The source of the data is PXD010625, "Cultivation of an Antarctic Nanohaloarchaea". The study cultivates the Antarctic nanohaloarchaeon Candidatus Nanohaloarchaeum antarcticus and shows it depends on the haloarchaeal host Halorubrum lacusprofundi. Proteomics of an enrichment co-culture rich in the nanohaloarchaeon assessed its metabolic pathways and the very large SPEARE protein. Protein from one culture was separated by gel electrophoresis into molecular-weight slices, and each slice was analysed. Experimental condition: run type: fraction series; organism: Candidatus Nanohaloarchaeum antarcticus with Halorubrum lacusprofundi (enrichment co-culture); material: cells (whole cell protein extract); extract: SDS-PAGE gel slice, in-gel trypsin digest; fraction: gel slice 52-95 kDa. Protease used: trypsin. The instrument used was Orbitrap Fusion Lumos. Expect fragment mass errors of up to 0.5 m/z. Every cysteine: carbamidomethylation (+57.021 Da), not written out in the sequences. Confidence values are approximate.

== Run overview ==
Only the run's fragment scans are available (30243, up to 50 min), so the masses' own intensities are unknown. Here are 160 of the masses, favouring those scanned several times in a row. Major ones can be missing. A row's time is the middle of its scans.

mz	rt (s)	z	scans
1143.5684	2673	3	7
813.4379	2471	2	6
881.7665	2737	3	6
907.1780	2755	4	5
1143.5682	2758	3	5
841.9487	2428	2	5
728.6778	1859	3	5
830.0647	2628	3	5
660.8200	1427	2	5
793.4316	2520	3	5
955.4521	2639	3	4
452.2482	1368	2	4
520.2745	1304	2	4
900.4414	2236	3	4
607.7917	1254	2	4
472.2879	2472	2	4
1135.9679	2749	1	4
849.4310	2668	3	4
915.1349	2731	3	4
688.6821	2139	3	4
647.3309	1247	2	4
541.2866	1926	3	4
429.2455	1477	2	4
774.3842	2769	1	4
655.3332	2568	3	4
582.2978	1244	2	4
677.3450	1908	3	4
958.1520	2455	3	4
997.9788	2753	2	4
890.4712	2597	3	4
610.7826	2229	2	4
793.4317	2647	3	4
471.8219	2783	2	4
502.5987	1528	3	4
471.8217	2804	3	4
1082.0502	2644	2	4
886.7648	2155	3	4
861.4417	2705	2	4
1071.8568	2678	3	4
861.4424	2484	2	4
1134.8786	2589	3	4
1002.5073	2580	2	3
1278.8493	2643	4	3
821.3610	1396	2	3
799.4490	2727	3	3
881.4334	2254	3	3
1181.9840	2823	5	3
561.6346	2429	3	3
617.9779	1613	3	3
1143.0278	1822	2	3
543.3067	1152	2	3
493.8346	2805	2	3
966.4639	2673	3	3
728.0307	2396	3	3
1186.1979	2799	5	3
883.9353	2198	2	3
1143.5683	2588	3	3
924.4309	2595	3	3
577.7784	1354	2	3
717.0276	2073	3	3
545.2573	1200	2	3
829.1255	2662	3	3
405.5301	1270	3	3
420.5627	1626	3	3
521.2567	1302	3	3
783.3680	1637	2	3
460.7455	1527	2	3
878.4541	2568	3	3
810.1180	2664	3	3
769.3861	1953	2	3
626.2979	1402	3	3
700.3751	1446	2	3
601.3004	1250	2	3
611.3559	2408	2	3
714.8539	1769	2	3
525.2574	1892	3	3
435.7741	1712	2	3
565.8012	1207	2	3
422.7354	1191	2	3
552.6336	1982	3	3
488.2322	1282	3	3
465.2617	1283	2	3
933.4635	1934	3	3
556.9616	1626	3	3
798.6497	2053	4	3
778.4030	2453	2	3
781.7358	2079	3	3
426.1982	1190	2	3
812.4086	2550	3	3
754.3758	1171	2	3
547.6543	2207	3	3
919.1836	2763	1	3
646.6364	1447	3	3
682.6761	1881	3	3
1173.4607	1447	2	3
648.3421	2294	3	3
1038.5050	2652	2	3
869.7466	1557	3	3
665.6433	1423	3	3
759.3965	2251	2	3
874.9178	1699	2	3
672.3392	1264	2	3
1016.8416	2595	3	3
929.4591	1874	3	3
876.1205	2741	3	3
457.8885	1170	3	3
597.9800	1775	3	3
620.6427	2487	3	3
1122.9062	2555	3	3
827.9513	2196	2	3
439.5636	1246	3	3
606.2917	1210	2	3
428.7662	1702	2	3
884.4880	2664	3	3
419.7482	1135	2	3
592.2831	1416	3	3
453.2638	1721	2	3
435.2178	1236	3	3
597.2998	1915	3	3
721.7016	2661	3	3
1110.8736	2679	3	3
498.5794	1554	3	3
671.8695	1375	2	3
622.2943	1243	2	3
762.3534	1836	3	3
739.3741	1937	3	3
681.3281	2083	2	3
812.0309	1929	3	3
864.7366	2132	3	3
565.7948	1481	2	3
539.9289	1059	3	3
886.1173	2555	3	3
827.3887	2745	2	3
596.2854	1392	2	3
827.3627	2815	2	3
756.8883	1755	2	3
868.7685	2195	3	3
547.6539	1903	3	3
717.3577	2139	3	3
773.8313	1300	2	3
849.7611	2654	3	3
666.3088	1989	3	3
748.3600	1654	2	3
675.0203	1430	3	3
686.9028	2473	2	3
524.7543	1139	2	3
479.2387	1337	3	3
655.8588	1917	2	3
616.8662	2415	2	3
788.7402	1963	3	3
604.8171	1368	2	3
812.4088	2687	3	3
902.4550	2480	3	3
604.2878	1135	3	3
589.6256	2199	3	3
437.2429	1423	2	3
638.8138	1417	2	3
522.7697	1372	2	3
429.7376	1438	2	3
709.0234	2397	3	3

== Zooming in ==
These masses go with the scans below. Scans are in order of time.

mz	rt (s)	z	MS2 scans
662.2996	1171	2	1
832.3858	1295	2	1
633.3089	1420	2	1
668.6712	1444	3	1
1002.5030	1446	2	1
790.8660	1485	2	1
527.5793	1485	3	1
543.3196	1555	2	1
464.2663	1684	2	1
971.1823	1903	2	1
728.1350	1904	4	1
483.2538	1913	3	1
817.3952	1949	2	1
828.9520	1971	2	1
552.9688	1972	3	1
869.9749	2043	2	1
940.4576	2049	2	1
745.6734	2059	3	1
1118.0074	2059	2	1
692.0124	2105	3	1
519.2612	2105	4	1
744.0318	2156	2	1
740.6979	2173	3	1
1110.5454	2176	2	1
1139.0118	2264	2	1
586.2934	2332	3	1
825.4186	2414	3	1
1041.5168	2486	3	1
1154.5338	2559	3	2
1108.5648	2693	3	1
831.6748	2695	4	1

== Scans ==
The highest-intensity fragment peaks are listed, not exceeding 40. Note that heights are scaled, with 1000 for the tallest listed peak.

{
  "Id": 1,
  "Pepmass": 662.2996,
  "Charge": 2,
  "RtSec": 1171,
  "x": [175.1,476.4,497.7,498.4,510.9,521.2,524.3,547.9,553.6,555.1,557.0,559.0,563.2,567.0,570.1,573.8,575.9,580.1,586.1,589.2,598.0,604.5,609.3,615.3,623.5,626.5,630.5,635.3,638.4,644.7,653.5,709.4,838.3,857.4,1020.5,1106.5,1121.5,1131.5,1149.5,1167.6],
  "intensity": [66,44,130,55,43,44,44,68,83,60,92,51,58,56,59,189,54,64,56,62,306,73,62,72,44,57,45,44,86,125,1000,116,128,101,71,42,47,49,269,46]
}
Peptide: EAEREAGNYER
ID confidence: almost certain, 99%
Lower-ranked matches: n/a
Assignments: {"y1": 175.1, "y8(2+)": 497.7, "y9-H2O(2+)": 553.6, "y10(2+)": 598.0, "b5": 615.3, "y5": 638.4, "parent-H2O(2+)": 653.5, "y6": 709.4, "y7": 838.3, "b8": 857.4, "b9": 1020.5, "y9-NH3": 1106.5, "a10": 1121.5, "b10-H2O": 1131.5, "b10": 1149.5}

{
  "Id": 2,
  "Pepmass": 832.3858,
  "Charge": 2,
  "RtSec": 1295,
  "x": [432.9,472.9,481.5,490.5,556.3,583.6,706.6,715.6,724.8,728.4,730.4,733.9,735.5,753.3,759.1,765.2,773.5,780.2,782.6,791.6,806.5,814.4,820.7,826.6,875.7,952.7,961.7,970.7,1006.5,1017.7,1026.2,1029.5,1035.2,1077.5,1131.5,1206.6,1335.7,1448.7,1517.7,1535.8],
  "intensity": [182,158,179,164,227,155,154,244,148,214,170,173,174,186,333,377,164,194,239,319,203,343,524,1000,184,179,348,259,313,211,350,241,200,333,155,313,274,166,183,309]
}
Peptide: KSLEEAGDQATEEEK
ID confidence: almost certain, 99%
Lower-ranked matches: n/a
Assignments: {"y6": 706.6, "b7": 715.6, "y9": 1006.5, "b10": 1029.5, "y10": 1077.5, "y11": 1206.6, "y12": 1335.7, "y13": 1448.7, "b14": 1517.7, "y14": 1535.8}

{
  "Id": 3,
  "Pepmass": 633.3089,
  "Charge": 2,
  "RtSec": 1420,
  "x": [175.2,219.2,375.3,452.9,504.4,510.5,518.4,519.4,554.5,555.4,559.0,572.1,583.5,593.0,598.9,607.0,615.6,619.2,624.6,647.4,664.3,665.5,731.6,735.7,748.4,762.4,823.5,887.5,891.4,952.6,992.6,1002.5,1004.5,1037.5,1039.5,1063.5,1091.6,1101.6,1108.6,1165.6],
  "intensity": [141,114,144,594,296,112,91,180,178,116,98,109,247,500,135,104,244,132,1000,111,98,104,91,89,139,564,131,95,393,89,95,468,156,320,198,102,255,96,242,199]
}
Peptide: FVDREDELSR
ID confidence: almost certain, 99%
Lower-ranked matches: n/a
Assignments: {"y1": 175.2, "a2": 219.2, "y3": 375.3, "y7(2+)": 452.9, "y4": 504.4, "y8(2+)": 510.5, "b4": 518.4, "parent-H2O(2+)": 624.6, "b5": 647.4, "y6": 748.4, "b6": 762.4, "y7-NH3": 887.5, "b7": 891.4, "y8-NH3": 1002.5, "b8": 1004.5, "a9": 1063.5, "b9": 1091.6, "y9-NH3": 1101.6}

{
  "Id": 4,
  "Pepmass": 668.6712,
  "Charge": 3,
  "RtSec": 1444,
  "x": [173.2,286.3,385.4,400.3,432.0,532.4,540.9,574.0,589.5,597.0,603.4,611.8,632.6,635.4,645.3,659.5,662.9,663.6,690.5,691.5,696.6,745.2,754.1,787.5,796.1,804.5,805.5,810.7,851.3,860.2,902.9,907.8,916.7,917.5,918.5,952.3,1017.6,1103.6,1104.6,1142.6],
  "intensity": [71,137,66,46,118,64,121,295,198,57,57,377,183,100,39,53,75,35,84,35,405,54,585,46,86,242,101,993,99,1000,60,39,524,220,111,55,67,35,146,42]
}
Peptide: no confident match

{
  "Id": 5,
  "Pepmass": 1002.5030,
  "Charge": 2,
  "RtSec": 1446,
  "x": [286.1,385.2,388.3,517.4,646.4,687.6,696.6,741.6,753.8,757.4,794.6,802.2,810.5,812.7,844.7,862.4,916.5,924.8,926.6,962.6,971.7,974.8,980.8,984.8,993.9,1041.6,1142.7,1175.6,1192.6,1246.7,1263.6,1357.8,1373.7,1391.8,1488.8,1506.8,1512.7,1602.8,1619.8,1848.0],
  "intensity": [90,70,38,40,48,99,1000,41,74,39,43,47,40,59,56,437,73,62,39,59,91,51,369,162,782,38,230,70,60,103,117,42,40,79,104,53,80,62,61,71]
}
Peptide: no peptide assigned

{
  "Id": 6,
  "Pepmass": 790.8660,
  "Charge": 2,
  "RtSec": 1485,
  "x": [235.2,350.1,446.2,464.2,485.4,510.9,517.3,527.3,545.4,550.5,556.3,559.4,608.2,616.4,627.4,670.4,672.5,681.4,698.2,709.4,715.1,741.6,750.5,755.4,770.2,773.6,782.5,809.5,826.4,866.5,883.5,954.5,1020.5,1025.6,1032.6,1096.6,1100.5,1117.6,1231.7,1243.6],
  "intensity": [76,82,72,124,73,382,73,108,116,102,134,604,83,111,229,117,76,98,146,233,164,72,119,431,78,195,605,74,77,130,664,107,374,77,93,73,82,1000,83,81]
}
Peptide: YGENPHQQAAFYR
ID confidence: almost certain, 99%
Lower-ranked matches: n/a
Assignments: {"b3": 350.1, "b4-H2O": 446.2, "b4": 464.2, "y3": 485.4, "y8(2+)": 510.9, "y4": 556.3, "y9(2+)": 559.4, "y10(2+)": 616.4, "y5": 627.4, "b6": 698.2, "y12(2+)": 709.4, "y6": 755.4, "b7-NH3": 809.5, "b7": 826.4, "y7-NH3": 866.5, "y7": 883.5, "b8": 954.5, "y8": 1020.5, "b9": 1025.6, "b10": 1096.6, "y9-NH3": 1100.5, "y9": 1117.6, "y10": 1231.7, "b11": 1243.6}

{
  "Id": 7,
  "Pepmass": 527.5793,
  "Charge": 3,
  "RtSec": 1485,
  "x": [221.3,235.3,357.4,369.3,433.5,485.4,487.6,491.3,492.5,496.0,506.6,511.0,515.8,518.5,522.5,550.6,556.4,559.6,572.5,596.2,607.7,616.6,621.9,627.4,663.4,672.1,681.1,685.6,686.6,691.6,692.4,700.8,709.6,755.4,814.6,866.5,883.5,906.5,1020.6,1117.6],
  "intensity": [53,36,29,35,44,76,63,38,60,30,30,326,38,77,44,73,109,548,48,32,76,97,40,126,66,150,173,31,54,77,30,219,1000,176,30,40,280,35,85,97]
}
The same neutral mass as scan 6, at another charge and at about the same time. Shared peaks include that scan's y6, y7, y8, y8(2+), y9, y9(2+), y10(2+) and y12(2+).
Peptide: YGENPHQQAAFYR
ID confidence: almost certain, 99%
Lower-ranked matches: n/a
Assignments: {"b2": 221.3, "y3": 485.4, "y8(2+)": 511.0, "y4": 556.4, "y9(2+)": 559.6, "y10(2+)": 616.6, "y5": 627.4, "y11-H2O(2+)": 672.1, "y11(2+)": 681.1, "y12-H2O(2+) or y12-NH3(2+)": 700.8, "y12(2+)": 709.6, "y6": 755.4, "y7-NH3": 866.5, "y7": 883.5, "y8": 1020.6, "y9": 1117.6}

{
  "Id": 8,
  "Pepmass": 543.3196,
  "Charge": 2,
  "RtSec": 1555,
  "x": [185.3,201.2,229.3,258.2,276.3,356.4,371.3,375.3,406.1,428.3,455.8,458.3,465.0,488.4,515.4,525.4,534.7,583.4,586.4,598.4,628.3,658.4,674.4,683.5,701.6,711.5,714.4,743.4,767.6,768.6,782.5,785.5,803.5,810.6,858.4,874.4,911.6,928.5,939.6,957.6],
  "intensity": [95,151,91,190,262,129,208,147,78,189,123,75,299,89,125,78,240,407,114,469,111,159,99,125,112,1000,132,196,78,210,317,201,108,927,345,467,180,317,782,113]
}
Peptide: RGVDAVLVEK
ID confidence: highly likely, 90%
Lower-ranked matches: n/a
Assignments: {"y2-H2O": 258.2, "y2": 276.3, "b7(2+)": 356.4, "y3": 375.3, "b8(2+)": 406.1, "b4": 428.3, "y4": 488.4, "parent-H2O(2+)": 534.7, "b6": 598.4, "y6": 658.4, "a7": 683.5, "b7": 711.5, "b8": 810.6, "y9-H2O or a9": 911.6, "b9": 939.6}

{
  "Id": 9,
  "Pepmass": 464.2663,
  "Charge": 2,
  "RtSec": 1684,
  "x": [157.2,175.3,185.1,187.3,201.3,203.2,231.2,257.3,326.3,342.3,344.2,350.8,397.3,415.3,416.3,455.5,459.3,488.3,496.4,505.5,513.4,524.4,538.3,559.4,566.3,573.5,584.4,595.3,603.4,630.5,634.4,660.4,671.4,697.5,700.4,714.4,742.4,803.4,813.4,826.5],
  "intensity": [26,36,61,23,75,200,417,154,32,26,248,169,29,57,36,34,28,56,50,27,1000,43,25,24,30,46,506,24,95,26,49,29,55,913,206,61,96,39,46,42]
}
Peptide: TELAPALGR
ID confidence: almost certain, 99%
Lower-ranked matches: n/a
Assignments: {"y1-H2O": 157.2, "y1": 175.3, "a2": 203.2, "b2": 231.2, "y5(2+)": 257.3, "b3-H2O": 326.3, "b3": 344.2, "b4-H2O": 397.3, "b4": 415.3, "y5-NH3": 496.4, "y5": 513.4, "y6": 584.4, "y7": 697.5, "y8": 826.5}

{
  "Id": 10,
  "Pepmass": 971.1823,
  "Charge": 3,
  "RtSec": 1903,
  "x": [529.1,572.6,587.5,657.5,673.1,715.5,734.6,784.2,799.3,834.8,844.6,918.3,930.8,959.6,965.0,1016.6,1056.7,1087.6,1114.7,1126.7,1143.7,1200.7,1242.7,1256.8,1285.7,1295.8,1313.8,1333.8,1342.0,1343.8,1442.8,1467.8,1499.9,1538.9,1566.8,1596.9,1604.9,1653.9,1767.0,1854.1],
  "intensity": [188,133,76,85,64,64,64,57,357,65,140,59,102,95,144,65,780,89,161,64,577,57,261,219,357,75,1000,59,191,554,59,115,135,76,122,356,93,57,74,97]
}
Peptide: LLDTTLRDGEQAPGVSLSPDEKVEIAR via the M+2 peak
ID confidence: almost certain, 99%
Lower-ranked matches: n/a
Assignments: {"y9(2+)": 529.1, "y10(2+)": 572.6, "y5": 587.5, "b6 or b12(2+)": 657.5, "y6": 715.5, "b14(2+)": 734.6, "b15(2+)": 784.2, "y15(2+)": 799.3, "y16(2+)": 834.8, "y7": 844.6, "y8": 959.6, "y9": 1056.7, "b10": 1114.7, "y10-NH3": 1126.7, "y10": 1143.7, "b11": 1242.7, "y11": 1256.8, "a12": 1285.7, "b12-H2O": 1295.8, "b12": 1313.8, "y25(2+)": 1342.0, "y12": 1343.8, "y13": 1442.8, "b14": 1467.8, "y14": 1499.9, "a15": 1538.9, "b15": 1566.8, "y15": 1596.9, "b16": 1653.9, "b17": 1767.0, "b18": 1854.1}

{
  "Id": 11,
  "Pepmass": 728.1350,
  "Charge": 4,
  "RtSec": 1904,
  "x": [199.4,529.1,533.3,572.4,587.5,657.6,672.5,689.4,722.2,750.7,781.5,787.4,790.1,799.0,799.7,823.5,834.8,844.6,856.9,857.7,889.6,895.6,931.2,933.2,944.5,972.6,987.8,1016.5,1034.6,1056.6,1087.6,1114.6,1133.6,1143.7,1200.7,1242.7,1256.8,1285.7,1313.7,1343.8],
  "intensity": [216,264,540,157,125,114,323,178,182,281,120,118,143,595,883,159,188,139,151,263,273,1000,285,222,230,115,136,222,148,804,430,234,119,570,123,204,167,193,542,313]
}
Peptide: LLDTTLRDGEQAPGVSLSPDEKVEIAR
ID confidence: almost certain, 99%
Lower-ranked matches: n/a
Assignments: {"y9(2+)": 529.1, "y15(3+)": 533.3, "y10(2+)": 572.4, "y5": 587.5, "b12(2+)": 657.6, "y12(2+)": 672.5, "y13(2+)": 722.2, "y14(2+)": 750.7, "y15(2+)": 799.0, "y23(3+)": 823.5, "y16(2+)": 834.8, "y7": 844.6, "y24(3+)": 856.9, "y26(3+)": 933.2, "y9": 1056.6, "b10": 1114.6, "y10": 1143.7, "b11": 1242.7, "y11": 1256.8, "a12": 1285.7, "b12": 1313.7, "y12": 1343.8}

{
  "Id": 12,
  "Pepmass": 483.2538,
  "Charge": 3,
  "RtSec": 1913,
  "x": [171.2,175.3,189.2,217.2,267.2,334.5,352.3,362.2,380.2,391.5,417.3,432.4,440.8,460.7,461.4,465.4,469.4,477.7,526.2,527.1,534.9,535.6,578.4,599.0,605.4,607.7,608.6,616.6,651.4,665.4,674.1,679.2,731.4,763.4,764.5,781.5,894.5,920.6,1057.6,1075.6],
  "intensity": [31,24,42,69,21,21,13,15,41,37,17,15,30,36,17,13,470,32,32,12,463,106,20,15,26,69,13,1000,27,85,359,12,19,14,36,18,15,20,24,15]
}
Peptide: TDYMGVLSHLRR
ID confidence: almost certain, 99%
Lower-ranked matches: n/a
Assignments: {"y1": 175.3, "a2": 189.2, "b2": 217.2, "b3": 380.2, "y6(2+)": 391.5, "y7(2+)": 440.8, "y8(2+)": 469.4, "y9(2+)": 534.9, "y10(2+)": 616.6, "y5-NH3": 651.4, "y11(2+)": 674.1, "y6-NH3": 764.5, "y6": 781.5}

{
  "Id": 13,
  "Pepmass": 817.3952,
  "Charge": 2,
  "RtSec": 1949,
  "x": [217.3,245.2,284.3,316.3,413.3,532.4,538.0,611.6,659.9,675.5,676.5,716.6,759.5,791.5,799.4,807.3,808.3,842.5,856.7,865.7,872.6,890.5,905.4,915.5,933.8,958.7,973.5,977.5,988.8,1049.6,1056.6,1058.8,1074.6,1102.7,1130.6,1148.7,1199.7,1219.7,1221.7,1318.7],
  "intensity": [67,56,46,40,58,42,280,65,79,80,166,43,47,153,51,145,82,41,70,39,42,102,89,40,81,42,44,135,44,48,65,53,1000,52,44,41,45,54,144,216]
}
Peptide: SDLPFPSVDGSAQSAR
ID confidence: almost certain, 99%
Lower-ranked matches: n/a
Assignments: {"b4": 413.3, "y11(2+)": 538.0, "y12(2+)": 611.6, "y13(2+)": 659.9, "y7": 676.5, "y8": 791.5, "y9-H2O": 872.6, "y9": 890.5, "b9": 958.7, "y10": 977.5, "y11-H2O": 1056.6, "y11": 1074.6, "b11": 1102.7, "y12": 1221.7, "y13": 1318.7}

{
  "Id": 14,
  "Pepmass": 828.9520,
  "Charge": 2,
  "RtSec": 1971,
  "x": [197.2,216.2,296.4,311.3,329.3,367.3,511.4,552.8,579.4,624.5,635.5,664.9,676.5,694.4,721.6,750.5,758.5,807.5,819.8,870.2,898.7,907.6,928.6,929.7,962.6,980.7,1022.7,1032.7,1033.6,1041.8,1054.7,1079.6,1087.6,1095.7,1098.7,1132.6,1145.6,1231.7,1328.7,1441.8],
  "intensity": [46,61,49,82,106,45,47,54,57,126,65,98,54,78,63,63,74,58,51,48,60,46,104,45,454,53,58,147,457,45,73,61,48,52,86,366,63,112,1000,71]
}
Peptide: SKLPVVAPDDEFALR
ID confidence: almost certain, 99%
Lower-ranked matches: n/a
Assignments: {"b2": 216.2, "b3-H2O": 311.3, "b3": 329.3, "b6": 624.5, "y5": 635.5, "y12(2+)": 664.9, "y13(2+)": 721.6, "y6": 750.5, "b9": 907.6, "y8": 962.6, "b10": 1022.7, "y9": 1033.6, "y10": 1132.6, "y11": 1231.7, "y12": 1328.7, "y13": 1441.8}

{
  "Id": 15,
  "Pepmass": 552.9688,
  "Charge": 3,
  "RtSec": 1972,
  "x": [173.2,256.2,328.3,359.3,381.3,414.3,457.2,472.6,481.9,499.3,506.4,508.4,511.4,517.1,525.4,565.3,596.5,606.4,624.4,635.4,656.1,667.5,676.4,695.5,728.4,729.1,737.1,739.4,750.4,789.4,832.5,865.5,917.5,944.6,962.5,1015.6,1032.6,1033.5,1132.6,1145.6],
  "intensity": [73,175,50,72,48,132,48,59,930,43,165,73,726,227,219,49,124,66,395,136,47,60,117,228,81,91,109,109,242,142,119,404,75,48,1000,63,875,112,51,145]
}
Same neutral mass as scan 14, at another charge and at about the same time. Recurring here: scan 14's b6, y5, y6, y8 and y10.
Peptide: SKLPVVAPDDEFALR
ID confidence: almost certain, 99%
Lower-ranked matches: n/a
Assignments: {"y3": 359.3, "y8(2+)": 481.9, "y4": 506.4, "y9(2+)": 517.1, "b5": 525.4, "a6": 596.5, "b6-H2O": 606.4, "b6": 624.4, "y5": 635.4, "y12-H2O(2+)": 656.1, "b13-H2O(2+)": 676.4, "b7": 695.5, "y6": 750.4, "y7": 865.5, "y8-H2O": 944.6, "y8": 962.5, "y9-H2O": 1015.6, "y10": 1132.6}

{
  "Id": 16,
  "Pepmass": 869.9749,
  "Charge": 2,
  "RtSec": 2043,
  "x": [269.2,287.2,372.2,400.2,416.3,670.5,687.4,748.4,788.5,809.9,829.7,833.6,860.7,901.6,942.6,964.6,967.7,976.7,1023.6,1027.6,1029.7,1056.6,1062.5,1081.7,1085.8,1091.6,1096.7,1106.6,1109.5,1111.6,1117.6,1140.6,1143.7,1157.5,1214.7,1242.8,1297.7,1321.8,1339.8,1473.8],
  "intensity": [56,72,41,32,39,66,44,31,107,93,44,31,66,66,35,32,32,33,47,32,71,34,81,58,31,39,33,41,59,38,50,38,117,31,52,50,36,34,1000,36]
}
Peptide: GGTAIPVNQITAAAEVAR
ID confidence: highly likely, 90%
Lower-ranked matches: n/a
Assignments: {"b4-H2O": 269.2, "b4": 287.2, "a5": 372.2, "b5": 400.2, "y7": 687.4, "y8": 788.5, "y9": 901.6, "y10": 1029.7, "b12-NH3": 1106.6, "y11": 1143.7, "y12": 1242.8, "y13-H2O": 1321.8, "y13": 1339.8}

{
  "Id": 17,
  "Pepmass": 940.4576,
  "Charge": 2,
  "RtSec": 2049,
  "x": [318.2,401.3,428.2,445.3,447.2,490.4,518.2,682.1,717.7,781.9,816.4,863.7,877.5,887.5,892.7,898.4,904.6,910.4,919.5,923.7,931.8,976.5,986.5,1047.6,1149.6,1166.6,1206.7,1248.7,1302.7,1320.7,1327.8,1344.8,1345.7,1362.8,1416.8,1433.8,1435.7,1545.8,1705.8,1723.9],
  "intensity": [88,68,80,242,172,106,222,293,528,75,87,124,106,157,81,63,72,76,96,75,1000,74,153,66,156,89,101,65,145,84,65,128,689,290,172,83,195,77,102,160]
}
Peptide: PGYEAPVYVAWSDRNR
ID confidence: almost certain, 99%
Lower-ranked matches: n/a
Assignments: {"b3": 318.2, "y3-NH3": 428.2, "y3": 445.3, "b4": 447.2, "a5": 490.4, "b5": 518.2, "y11(2+)": 682.1, "y12(2+)": 717.7, "y13(2+)": 781.9, "y6-NH3": 816.4, "y14(2+)": 863.7, "b8": 877.5, "y7-NH3": 887.5, "y7": 904.6, "parent-H2O(2+)": 931.8, "b9": 976.5, "y8-NH3": 986.5, "b10": 1047.6, "y9-NH3": 1149.6, "y9": 1166.6, "y10-NH3": 1248.7, "b12-H2O": 1302.7, "b12": 1320.7, "y11-H2O": 1344.8, "y11-NH3": 1345.7, "y11": 1362.8, "y12-NH3": 1416.8, "y12": 1433.8, "b13": 1435.7, "y13-NH3": 1545.8, "b15": 1705.8}

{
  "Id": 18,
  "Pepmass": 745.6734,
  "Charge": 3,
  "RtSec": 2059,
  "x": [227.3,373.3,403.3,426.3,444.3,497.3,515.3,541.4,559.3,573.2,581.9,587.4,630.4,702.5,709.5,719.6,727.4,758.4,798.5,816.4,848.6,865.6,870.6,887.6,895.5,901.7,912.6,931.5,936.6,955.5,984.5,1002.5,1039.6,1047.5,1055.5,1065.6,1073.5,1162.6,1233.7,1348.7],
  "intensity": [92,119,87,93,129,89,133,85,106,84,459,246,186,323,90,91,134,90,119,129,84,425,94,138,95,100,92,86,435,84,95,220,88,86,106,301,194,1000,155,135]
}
Peptide: ATEAAADDAADAPEAYDALLDR
ID confidence: almost certain, 99%
Lower-ranked matches: n/a
Assignments: {"b4": 373.3, "y3": 403.3, "b5-H2O": 426.3, "b5": 444.3, "b6-H2O": 497.3, "b6": 515.3, "y10(2+)": 581.9, "y5": 587.4, "b7": 630.4, "y6": 702.5, "b8-H2O": 727.4, "b16-H2O(2+)": 758.4, "b9-H2O": 798.5, "b9": 816.4, "y7-NH3": 848.6, "y7": 865.6, "b10 or y17-H2O(2+)": 887.6, "y8": 936.6, "b11-H2O": 984.5, "b11": 1002.5, "y9-H2O": 1047.5, "b12-H2O": 1055.5, "y9": 1065.6, "b12": 1073.5, "y10": 1162.6, "y11": 1233.7, "y12": 1348.7}

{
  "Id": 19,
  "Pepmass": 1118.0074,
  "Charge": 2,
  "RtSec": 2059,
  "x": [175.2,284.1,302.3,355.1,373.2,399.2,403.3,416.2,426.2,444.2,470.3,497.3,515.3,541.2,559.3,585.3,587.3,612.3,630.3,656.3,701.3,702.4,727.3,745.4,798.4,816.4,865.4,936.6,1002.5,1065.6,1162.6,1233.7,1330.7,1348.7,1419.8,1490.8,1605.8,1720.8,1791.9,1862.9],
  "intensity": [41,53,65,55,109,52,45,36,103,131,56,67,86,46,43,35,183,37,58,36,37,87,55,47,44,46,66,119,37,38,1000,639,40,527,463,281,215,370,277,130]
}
The same neutral mass as scan 18, at another charge and at about the same time. The peaks in common include scan 18's y5, y6, y7, y8, y9, y10, y11 and y12.
Peptide: ATEAAADDAADAPEAYDALLDR
ID confidence: almost certain, 99%
Lower-ranked matches: n/a
Assignments: {"y1": 175.2, "b3-H2O": 284.1, "b3": 302.3, "b4-H2O": 355.1, "b4": 373.2, "y3": 403.3, "a5": 416.2, "b5-H2O": 426.2, "b5": 444.2, "b6-H2O": 497.3, "b6": 515.3, "y5": 587.3, "b7-H2O": 612.3, "b7": 630.3, "y13-H2O(2+)": 701.3, "y6": 702.4, "b8-H2O": 727.3, "b8": 745.4, "b9-H2O": 798.4, "b9": 816.4, "y7": 865.4, "y8": 936.6, "b11": 1002.5, "y9": 1065.6, "y10": 1162.6, "y11": 1233.7, "y12-H2O": 1330.7, "y12": 1348.7, "y13": 1419.8, "y14": 1490.8, "y15": 1605.8, "y16": 1720.8, "y17": 1791.9, "y18": 1862.9}

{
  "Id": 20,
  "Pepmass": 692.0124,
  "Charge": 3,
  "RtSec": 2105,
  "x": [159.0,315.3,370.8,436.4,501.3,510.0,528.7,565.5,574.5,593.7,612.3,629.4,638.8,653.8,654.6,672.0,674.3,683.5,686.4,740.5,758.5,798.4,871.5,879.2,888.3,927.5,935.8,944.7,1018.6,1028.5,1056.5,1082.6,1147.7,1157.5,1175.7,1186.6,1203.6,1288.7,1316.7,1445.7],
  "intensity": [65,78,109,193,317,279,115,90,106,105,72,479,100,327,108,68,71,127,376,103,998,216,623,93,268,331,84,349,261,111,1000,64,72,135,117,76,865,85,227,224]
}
Peptide: DALNRIDEEFIEKYYR
ID confidence: almost certain, 99%
Lower-ranked matches: n/a
Assignments: {"a2": 159.0, "y4(2+)": 315.3, "y6(2+)": 436.4, "y3": 501.3, "y7(2+)": 510.0, "b9(2+)": 528.7, "y8-H2O(2+)": 565.5, "y8(2+)": 574.5, "y4-NH3": 612.3, "y4": 629.4, "y9(2+)": 638.8, "y15(3+)": 653.8, "b6": 683.5, "parent-H2O(3+)": 686.4, "y5-H2O": 740.5, "y5": 758.5, "b7": 798.4, "y6": 871.5, "y13-H2O(2+)": 879.2, "y13(2+)": 888.3, "b8": 927.5, "y14(2+)": 944.7, "y7": 1018.6, "a9": 1028.5, "b9": 1056.5, "y8": 1147.7, "a10": 1175.7, "b10-NH3": 1186.6, "b10": 1203.6, "a11": 1288.7, "b11": 1316.7, "b12": 1445.7}

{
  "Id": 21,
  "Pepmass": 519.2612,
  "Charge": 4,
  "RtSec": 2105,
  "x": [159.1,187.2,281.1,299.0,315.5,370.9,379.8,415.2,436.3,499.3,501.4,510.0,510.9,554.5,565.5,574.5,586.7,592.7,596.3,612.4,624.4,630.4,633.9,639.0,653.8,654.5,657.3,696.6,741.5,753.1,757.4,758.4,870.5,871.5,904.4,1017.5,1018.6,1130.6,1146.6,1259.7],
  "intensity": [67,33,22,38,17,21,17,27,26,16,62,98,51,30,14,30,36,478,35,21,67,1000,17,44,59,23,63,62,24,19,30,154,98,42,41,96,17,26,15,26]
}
The same neutral mass as scan 20, in a different charge state and at about the same time. Shared peaks include scan 20's y3, y5, y6(2+), y7(2+), y8(2+), y9(2+) and y15(3+).
Peptide: DALNRIDEEFIEKYYR
ID confidence: almost certain, 99%
Lower-ranked matches: n/a
Assignments: {"a2": 159.1, "b2": 187.2, "y6(2+)": 436.3, "y3": 501.4, "y7(2+)": 510.0, "y12(3+)": 554.5, "y8(2+)": 574.5, "y13(3+)": 592.7, "y4-NH3": 612.4, "y14(3+)": 630.4, "y9(2+)": 639.0, "y15(3+)": 653.8, "y10(2+)": 696.6, "y5-NH3": 741.5, "y5": 758.4, "y8-NH3": 1130.6, "y9-NH3": 1259.7}

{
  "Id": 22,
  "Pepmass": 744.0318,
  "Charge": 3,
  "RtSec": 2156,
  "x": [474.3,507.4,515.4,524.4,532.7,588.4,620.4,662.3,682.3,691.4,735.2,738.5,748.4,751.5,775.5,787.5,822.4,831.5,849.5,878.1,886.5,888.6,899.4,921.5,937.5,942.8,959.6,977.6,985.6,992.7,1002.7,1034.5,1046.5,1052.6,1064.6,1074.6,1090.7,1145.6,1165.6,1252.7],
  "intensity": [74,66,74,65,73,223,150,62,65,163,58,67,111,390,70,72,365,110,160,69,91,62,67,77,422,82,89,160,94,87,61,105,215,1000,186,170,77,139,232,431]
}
Peptide: KFACIAGTQSLDDAYNWIR via the M+1 peak
ID confidence: almost certain, 99%
Lower-ranked matches: n/a
Assignments: {"y3": 474.3, "b4": 507.4, "b10(2+)": 532.7, "y4": 588.4, "b5": 620.4, "b6": 691.4, "b7": 748.4, "y5": 751.5, "y6": 822.4, "b8-H2O": 831.5, "b8": 849.5, "y7": 937.5, "b9-H2O": 959.6, "b9 or y17(2+)": 977.6, "y8-H2O": 1034.5, "b10-H2O": 1046.5, "y8": 1052.6, "b10": 1064.6, "y9": 1165.6, "y10": 1252.7}

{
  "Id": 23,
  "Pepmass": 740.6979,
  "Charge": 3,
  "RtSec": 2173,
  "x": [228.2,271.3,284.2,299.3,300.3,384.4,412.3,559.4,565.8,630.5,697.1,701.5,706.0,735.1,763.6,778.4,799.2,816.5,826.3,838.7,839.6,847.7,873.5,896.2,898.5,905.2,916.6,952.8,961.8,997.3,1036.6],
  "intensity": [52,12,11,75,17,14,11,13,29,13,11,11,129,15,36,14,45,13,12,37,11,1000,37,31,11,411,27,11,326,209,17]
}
Peptide: GGIAIDPADYSEDELERLTR
ID confidence: highly likely, 90%
Lower-ranked matches: n/a
Assignments: {"b3": 228.2, "b4": 299.3, "y11(2+)": 706.0, "y12(2+)": 763.6, "y13(2+)": 799.2, "y14(2+)": 847.7, "y15-H2O(2+)": 896.2, "y15(2+)": 905.2, "y16(2+)": 961.8, "y17(2+)": 997.3}

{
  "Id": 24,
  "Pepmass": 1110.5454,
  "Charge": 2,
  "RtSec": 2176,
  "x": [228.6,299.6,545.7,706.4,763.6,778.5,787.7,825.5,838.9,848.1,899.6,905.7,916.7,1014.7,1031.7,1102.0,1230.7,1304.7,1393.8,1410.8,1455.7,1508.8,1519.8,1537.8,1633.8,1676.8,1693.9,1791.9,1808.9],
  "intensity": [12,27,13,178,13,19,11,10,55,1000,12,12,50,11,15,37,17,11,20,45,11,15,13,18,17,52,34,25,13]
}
Peptide: GGIAIDPADYSEDELERLTR
ID confidence: almost certain, 99%
Lower-ranked matches: n/a
Assignments: {"b4": 299.6, "y6": 787.7, "y7": 916.7, "y8": 1031.7, "parent-H2O(2+)": 1102.0, "b13": 1304.7, "y11": 1410.8, "y14-NH3": 1676.8, "y14": 1693.9, "y15-NH3": 1791.9}

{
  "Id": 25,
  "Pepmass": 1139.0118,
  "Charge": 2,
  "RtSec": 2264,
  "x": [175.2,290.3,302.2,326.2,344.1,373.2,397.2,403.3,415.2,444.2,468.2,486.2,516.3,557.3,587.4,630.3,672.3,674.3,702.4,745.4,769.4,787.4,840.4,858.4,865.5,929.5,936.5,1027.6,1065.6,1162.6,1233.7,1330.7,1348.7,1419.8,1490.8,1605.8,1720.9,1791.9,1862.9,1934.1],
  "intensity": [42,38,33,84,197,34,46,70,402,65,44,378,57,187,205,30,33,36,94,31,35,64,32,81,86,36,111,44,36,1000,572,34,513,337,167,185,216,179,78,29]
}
Relative to scan 19, the neutral mass is about 42.01 Da heavier. Recurring here: that scan's y11, y12, y13, y14, y15, y16, y17 and y18. Moved by the same mass: that scan's b3 to 344.1, b4 to 415.2, b5 to 486.2, b6 to 557.3, b7 to 672.3.
Peptide: [Acetyl]-ATEAAADDAADAPEAYDALLDR
ID confidence: almost certain, 99%
Lower-ranked matches: n/a
Assignments: {"y1": 175.2, "y2": 290.3, "b3-H2O": 326.2, "b3": 344.1, "b4-H2O": 397.2, "y3": 403.3, "b4": 415.2, "b5-H2O": 468.2, "b5": 486.2, "y4": 516.3, "b6": 557.3, "y5": 587.4, "b7": 672.3, "y6": 702.4, "b8-H2O": 769.4, "b8": 787.4, "b9-H2O": 840.4, "b9": 858.4, "y7": 865.5, "b10": 929.5, "y8": 936.5, "y9": 1065.6, "y10": 1162.6, "y11": 1233.7, "y12-H2O": 1330.7, "y12": 1348.7, "y13": 1419.8, "y14": 1490.8, "y15": 1605.8, "y16": 1720.9, "y17": 1791.9, "y18": 1862.9, "y19": 1934.1}

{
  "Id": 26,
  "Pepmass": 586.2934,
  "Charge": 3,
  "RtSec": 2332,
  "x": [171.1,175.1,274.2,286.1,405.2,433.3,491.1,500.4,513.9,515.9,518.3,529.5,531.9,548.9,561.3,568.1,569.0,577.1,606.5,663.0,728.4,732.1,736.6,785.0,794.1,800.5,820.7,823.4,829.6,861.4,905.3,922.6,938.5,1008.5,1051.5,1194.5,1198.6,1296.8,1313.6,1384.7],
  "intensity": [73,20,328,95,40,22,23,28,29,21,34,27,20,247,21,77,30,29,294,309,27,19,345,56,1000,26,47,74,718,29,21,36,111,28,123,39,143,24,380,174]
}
Peptide: VADFIDAFEGRFDVR
ID confidence: almost certain, 99%
Lower-ranked matches: n/a
Assignments: {"b2": 171.1, "y1": 175.1, "y2": 274.2, "b3": 286.1, "a4": 405.2, "b4": 433.3, "y9(2+)": 548.9, "y10(2+)": 606.5, "y11(2+)": 663.0, "y12(2+)": 736.6, "y13-H2O(2+)": 785.0, "y13(2+)": 794.1, "y14(2+)": 829.6, "b9": 1008.5, "y10-NH3": 1194.5}

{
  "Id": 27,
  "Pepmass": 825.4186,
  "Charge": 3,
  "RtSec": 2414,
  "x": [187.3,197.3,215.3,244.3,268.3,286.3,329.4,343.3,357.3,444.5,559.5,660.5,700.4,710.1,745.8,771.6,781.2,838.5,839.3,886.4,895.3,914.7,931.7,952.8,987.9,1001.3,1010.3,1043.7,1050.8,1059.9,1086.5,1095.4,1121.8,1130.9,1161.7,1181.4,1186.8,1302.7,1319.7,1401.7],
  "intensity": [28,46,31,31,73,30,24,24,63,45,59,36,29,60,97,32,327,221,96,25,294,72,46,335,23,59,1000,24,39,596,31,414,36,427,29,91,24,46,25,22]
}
Peptide: LTAAVDDLDAAVSTAESVADDRLR
ID confidence: almost certain, 99%
Lower-ranked matches: n/a
Assignments: {"a2": 187.3, "b2-H2O": 197.3, "b2": 215.3, "b3-H2O": 268.3, "b3": 286.3, "a4": 329.4, "b4": 357.3, "y3": 444.5, "y4": 559.5, "y12(2+)": 660.5, "y13(2+)": 710.1, "y14(2+)": 745.8, "a8": 771.6, "y15(2+)": 781.2, "y16(2+)": 838.5, "y17(2+)": 895.3, "y8": 931.7, "y18(2+)": 952.8, "y19-H2O(2+)": 1001.3, "y19(2+)": 1010.3, "y9-NH3": 1043.7, "y20-H2O(2+)": 1050.8, "y20(2+)": 1059.9, "y21(2+)": 1095.4, "y22-H2O(2+)": 1121.8, "y22(2+)": 1130.9, "y23(2+)": 1181.4, "y12": 1319.7}

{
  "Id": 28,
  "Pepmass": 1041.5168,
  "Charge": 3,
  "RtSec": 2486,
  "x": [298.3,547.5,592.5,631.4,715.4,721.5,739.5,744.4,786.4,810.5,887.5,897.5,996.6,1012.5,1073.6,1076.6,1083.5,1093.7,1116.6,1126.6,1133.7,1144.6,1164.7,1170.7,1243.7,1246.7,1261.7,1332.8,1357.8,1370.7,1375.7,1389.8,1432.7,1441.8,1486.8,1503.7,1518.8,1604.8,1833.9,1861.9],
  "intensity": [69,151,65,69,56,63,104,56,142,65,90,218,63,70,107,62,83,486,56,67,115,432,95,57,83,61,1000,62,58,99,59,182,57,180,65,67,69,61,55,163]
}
Peptide: TASVPFHFWAPEAYEGAPAPVSAFLSSASK
ID confidence: almost certain, 98%
Lower-ranked matches: n/a
Assignments: {"y11(2+)": 547.5, "y6": 592.5, "y13(2+)": 631.4, "y7": 739.5, "y8": 810.5, "b8": 887.5, "y9": 897.5, "y10": 996.6, "b9": 1073.6, "y11-NH3": 1076.6, "y11": 1093.7, "a10": 1116.6, "b10-H2O": 1126.6, "b10": 1144.6, "y12": 1164.7, "y13-H2O": 1243.7, "y13": 1261.7, "y14": 1332.8, "b12": 1370.7, "y15": 1389.8, "y27(2+)": 1432.7, "b13": 1441.8, "y16": 1518.8, "b14": 1604.8, "a17": 1833.9, "b17": 1861.9}

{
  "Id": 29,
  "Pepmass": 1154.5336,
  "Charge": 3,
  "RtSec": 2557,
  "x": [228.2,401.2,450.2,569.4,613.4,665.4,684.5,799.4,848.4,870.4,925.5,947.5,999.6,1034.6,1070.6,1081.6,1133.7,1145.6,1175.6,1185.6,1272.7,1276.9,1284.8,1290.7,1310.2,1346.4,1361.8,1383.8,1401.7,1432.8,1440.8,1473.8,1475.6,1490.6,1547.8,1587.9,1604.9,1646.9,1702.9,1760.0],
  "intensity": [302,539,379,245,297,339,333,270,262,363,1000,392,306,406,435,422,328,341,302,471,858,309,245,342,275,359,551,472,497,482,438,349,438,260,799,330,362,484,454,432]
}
Peptide: DLGDISVAAFRSEADVIDDAESDAEADAYFVGK
ID confidence: almost certain, 99%
Lower-ranked matches: n/a
Assignments: {"b4": 401.2, "y4": 450.2, "y5": 613.4, "y6": 684.5, "y7": 799.4, "y8": 870.4, "y9": 999.6, "y10": 1070.6, "b11": 1145.6, "y11": 1185.6, "y12": 1272.7, "y25(2+)": 1346.4, "b13": 1361.8, "y13": 1401.7, "b14": 1432.8, "b15": 1547.8, "y15": 1587.9, "b16": 1646.9, "y16": 1702.9, "b17": 1760.0}

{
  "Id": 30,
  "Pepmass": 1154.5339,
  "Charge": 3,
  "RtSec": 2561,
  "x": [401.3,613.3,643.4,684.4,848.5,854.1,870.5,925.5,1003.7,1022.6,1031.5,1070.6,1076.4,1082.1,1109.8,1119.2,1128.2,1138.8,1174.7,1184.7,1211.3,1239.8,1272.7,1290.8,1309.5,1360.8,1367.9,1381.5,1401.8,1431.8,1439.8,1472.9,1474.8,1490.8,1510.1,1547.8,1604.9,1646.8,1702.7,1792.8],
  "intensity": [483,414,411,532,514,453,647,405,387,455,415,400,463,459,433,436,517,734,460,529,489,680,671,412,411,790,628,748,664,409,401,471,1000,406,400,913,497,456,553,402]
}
The same precursor as scan 29 and at about the same time. The peaks in common include that scan's b16, y5, y6, y8, y10, y12, y13 and y16.
Peptide: DLGDISVAAFRSEADVIDDAESDAEADAYFVGK
ID confidence: highly likely, 90%
Lower-ranked matches: n/a
Assignments: {"b4": 401.3, "y5": 613.3, "y6": 684.4, "y8": 870.5, "y10": 1070.6, "y12": 1272.7, "y13": 1401.8, "y14": 1472.9, "y28(2+)": 1474.8, "b15": 1547.8, "b16": 1646.8, "y16": 1702.7}

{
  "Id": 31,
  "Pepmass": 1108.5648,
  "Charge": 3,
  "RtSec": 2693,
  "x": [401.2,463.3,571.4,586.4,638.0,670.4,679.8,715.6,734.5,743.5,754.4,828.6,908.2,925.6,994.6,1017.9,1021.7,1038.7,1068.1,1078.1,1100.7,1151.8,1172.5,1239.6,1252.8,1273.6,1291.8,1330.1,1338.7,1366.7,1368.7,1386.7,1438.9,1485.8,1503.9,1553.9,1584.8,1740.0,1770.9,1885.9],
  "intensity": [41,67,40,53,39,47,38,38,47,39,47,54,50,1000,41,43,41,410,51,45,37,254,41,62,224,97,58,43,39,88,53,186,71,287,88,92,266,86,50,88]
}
Peptide: FAETAAEEADHTIVVGEDWTIIPLENLIAR
ID confidence: almost certain, 99%
Lower-ranked matches: n/a
Assignments: {"y8(2+)": 463.3, "y5": 586.4, "y6": 715.6, "b14(2+)": 743.5, "y7": 828.6, "y8": 925.6, "y9-NH3": 1021.7, "y9": 1038.7, "b20-H2O(2+)": 1078.1, "y10": 1151.8, "b11": 1172.5, "b23-H2O(2+)": 1239.6, "y11": 1252.8, "b12": 1273.6, "y24(2+)": 1366.7, "b13-H2O": 1368.7, "b13": 1386.7, "b14": 1485.8, "y13": 1553.9, "b15": 1584.8, "y15": 1740.0, "b17": 1770.9, "b18": 1885.9}

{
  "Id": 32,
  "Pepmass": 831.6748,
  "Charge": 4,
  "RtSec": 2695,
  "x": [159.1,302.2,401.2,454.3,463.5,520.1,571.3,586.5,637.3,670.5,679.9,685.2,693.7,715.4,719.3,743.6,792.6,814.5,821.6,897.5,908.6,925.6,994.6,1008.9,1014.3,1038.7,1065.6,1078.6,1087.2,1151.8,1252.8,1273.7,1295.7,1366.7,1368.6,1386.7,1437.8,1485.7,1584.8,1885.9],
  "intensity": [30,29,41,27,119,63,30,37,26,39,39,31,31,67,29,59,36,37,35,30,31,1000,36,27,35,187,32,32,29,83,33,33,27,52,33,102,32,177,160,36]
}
Same neutral mass as scan 31, at another charge and at about the same time. Shared peaks include that scan's b18, y5, y6, y8, y8(2+), y9, y10 and y11.
Peptide: FAETAAEEADHTIVVGEDWTIIPLENLIAR
ID confidence: highly likely, 90%
Lower-ranked matches: n/a
Assignments: {"imm(W)": 159.1, "y8(2+)": 463.5, "y9(2+)": 520.1, "y5": 586.5, "b12(2+)": 637.3, "y6": 715.4, "b14(2+)": 743.6, "b16(2+)": 821.6, "y8-NH3": 908.6, "y8": 925.6, "y9": 1038.7, "b20(2+)": 1087.2, "y10": 1151.8, "y11": 1252.8, "b12": 1273.7, "b13-H2O": 1368.6, "b13": 1386.7, "b14": 1485.7, "b15": 1584.8, "b18": 1885.9}

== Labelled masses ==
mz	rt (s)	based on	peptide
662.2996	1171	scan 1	EAEREAGNYER
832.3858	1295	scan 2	KSLEEAGDQATEEEK
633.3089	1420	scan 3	FVDREDELSR
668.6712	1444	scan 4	unassigned
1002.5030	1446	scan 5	unassigned
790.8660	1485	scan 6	YGENPHQQAAFYR
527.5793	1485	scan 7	YGENPHQQAAFYR
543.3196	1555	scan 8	RGVDAVLVEK
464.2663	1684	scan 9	TELAPALGR
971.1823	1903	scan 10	LLDTTLRDGEQAPGVSLSPDEKVEIAR via the M+2 peak
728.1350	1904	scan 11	LLDTTLRDGEQAPGVSLSPDEKVEIAR
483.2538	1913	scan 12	TDYMGVLSHLRR
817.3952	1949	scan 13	SDLPFPSVDGSAQSAR
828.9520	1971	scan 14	SKLPVVAPDDEFALR
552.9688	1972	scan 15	SKLPVVAPDDEFALR
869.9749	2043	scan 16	GGTAIPVNQITAAAEVAR
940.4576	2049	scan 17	PGYEAPVYVAWSDRNR
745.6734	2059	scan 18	ATEAAADDAADAPEAYDALLDR
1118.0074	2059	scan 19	ATEAAADDAADAPEAYDALLDR
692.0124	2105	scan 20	DALNRIDEEFIEKYYR
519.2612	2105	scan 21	DALNRIDEEFIEKYYR
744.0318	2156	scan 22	KFACIAGTQSLDDAYNWIR via the M+1 peak
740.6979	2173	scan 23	GGIAIDPADYSEDELERLTR
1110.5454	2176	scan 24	GGIAIDPADYSEDELERLTR
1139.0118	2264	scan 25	[Acetyl]-ATEAAADDAADAPEAYDALLDR
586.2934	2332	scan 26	VADFIDAFEGRFDVR
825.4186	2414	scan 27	LTAAVDDLDAAVSTAESVADDRLR
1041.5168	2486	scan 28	TASVPFHFWAPEAYEGAPAPVSAFLSSASK
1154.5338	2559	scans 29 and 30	DLGDISVAAFRSEADVIDDAESDAEADAYFVGK
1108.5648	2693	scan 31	FAETAAEEADHTIVVGEDWTIIPLENLIAR
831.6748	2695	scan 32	FAETAAEEADHTIVVGEDWTIIPLENLIAR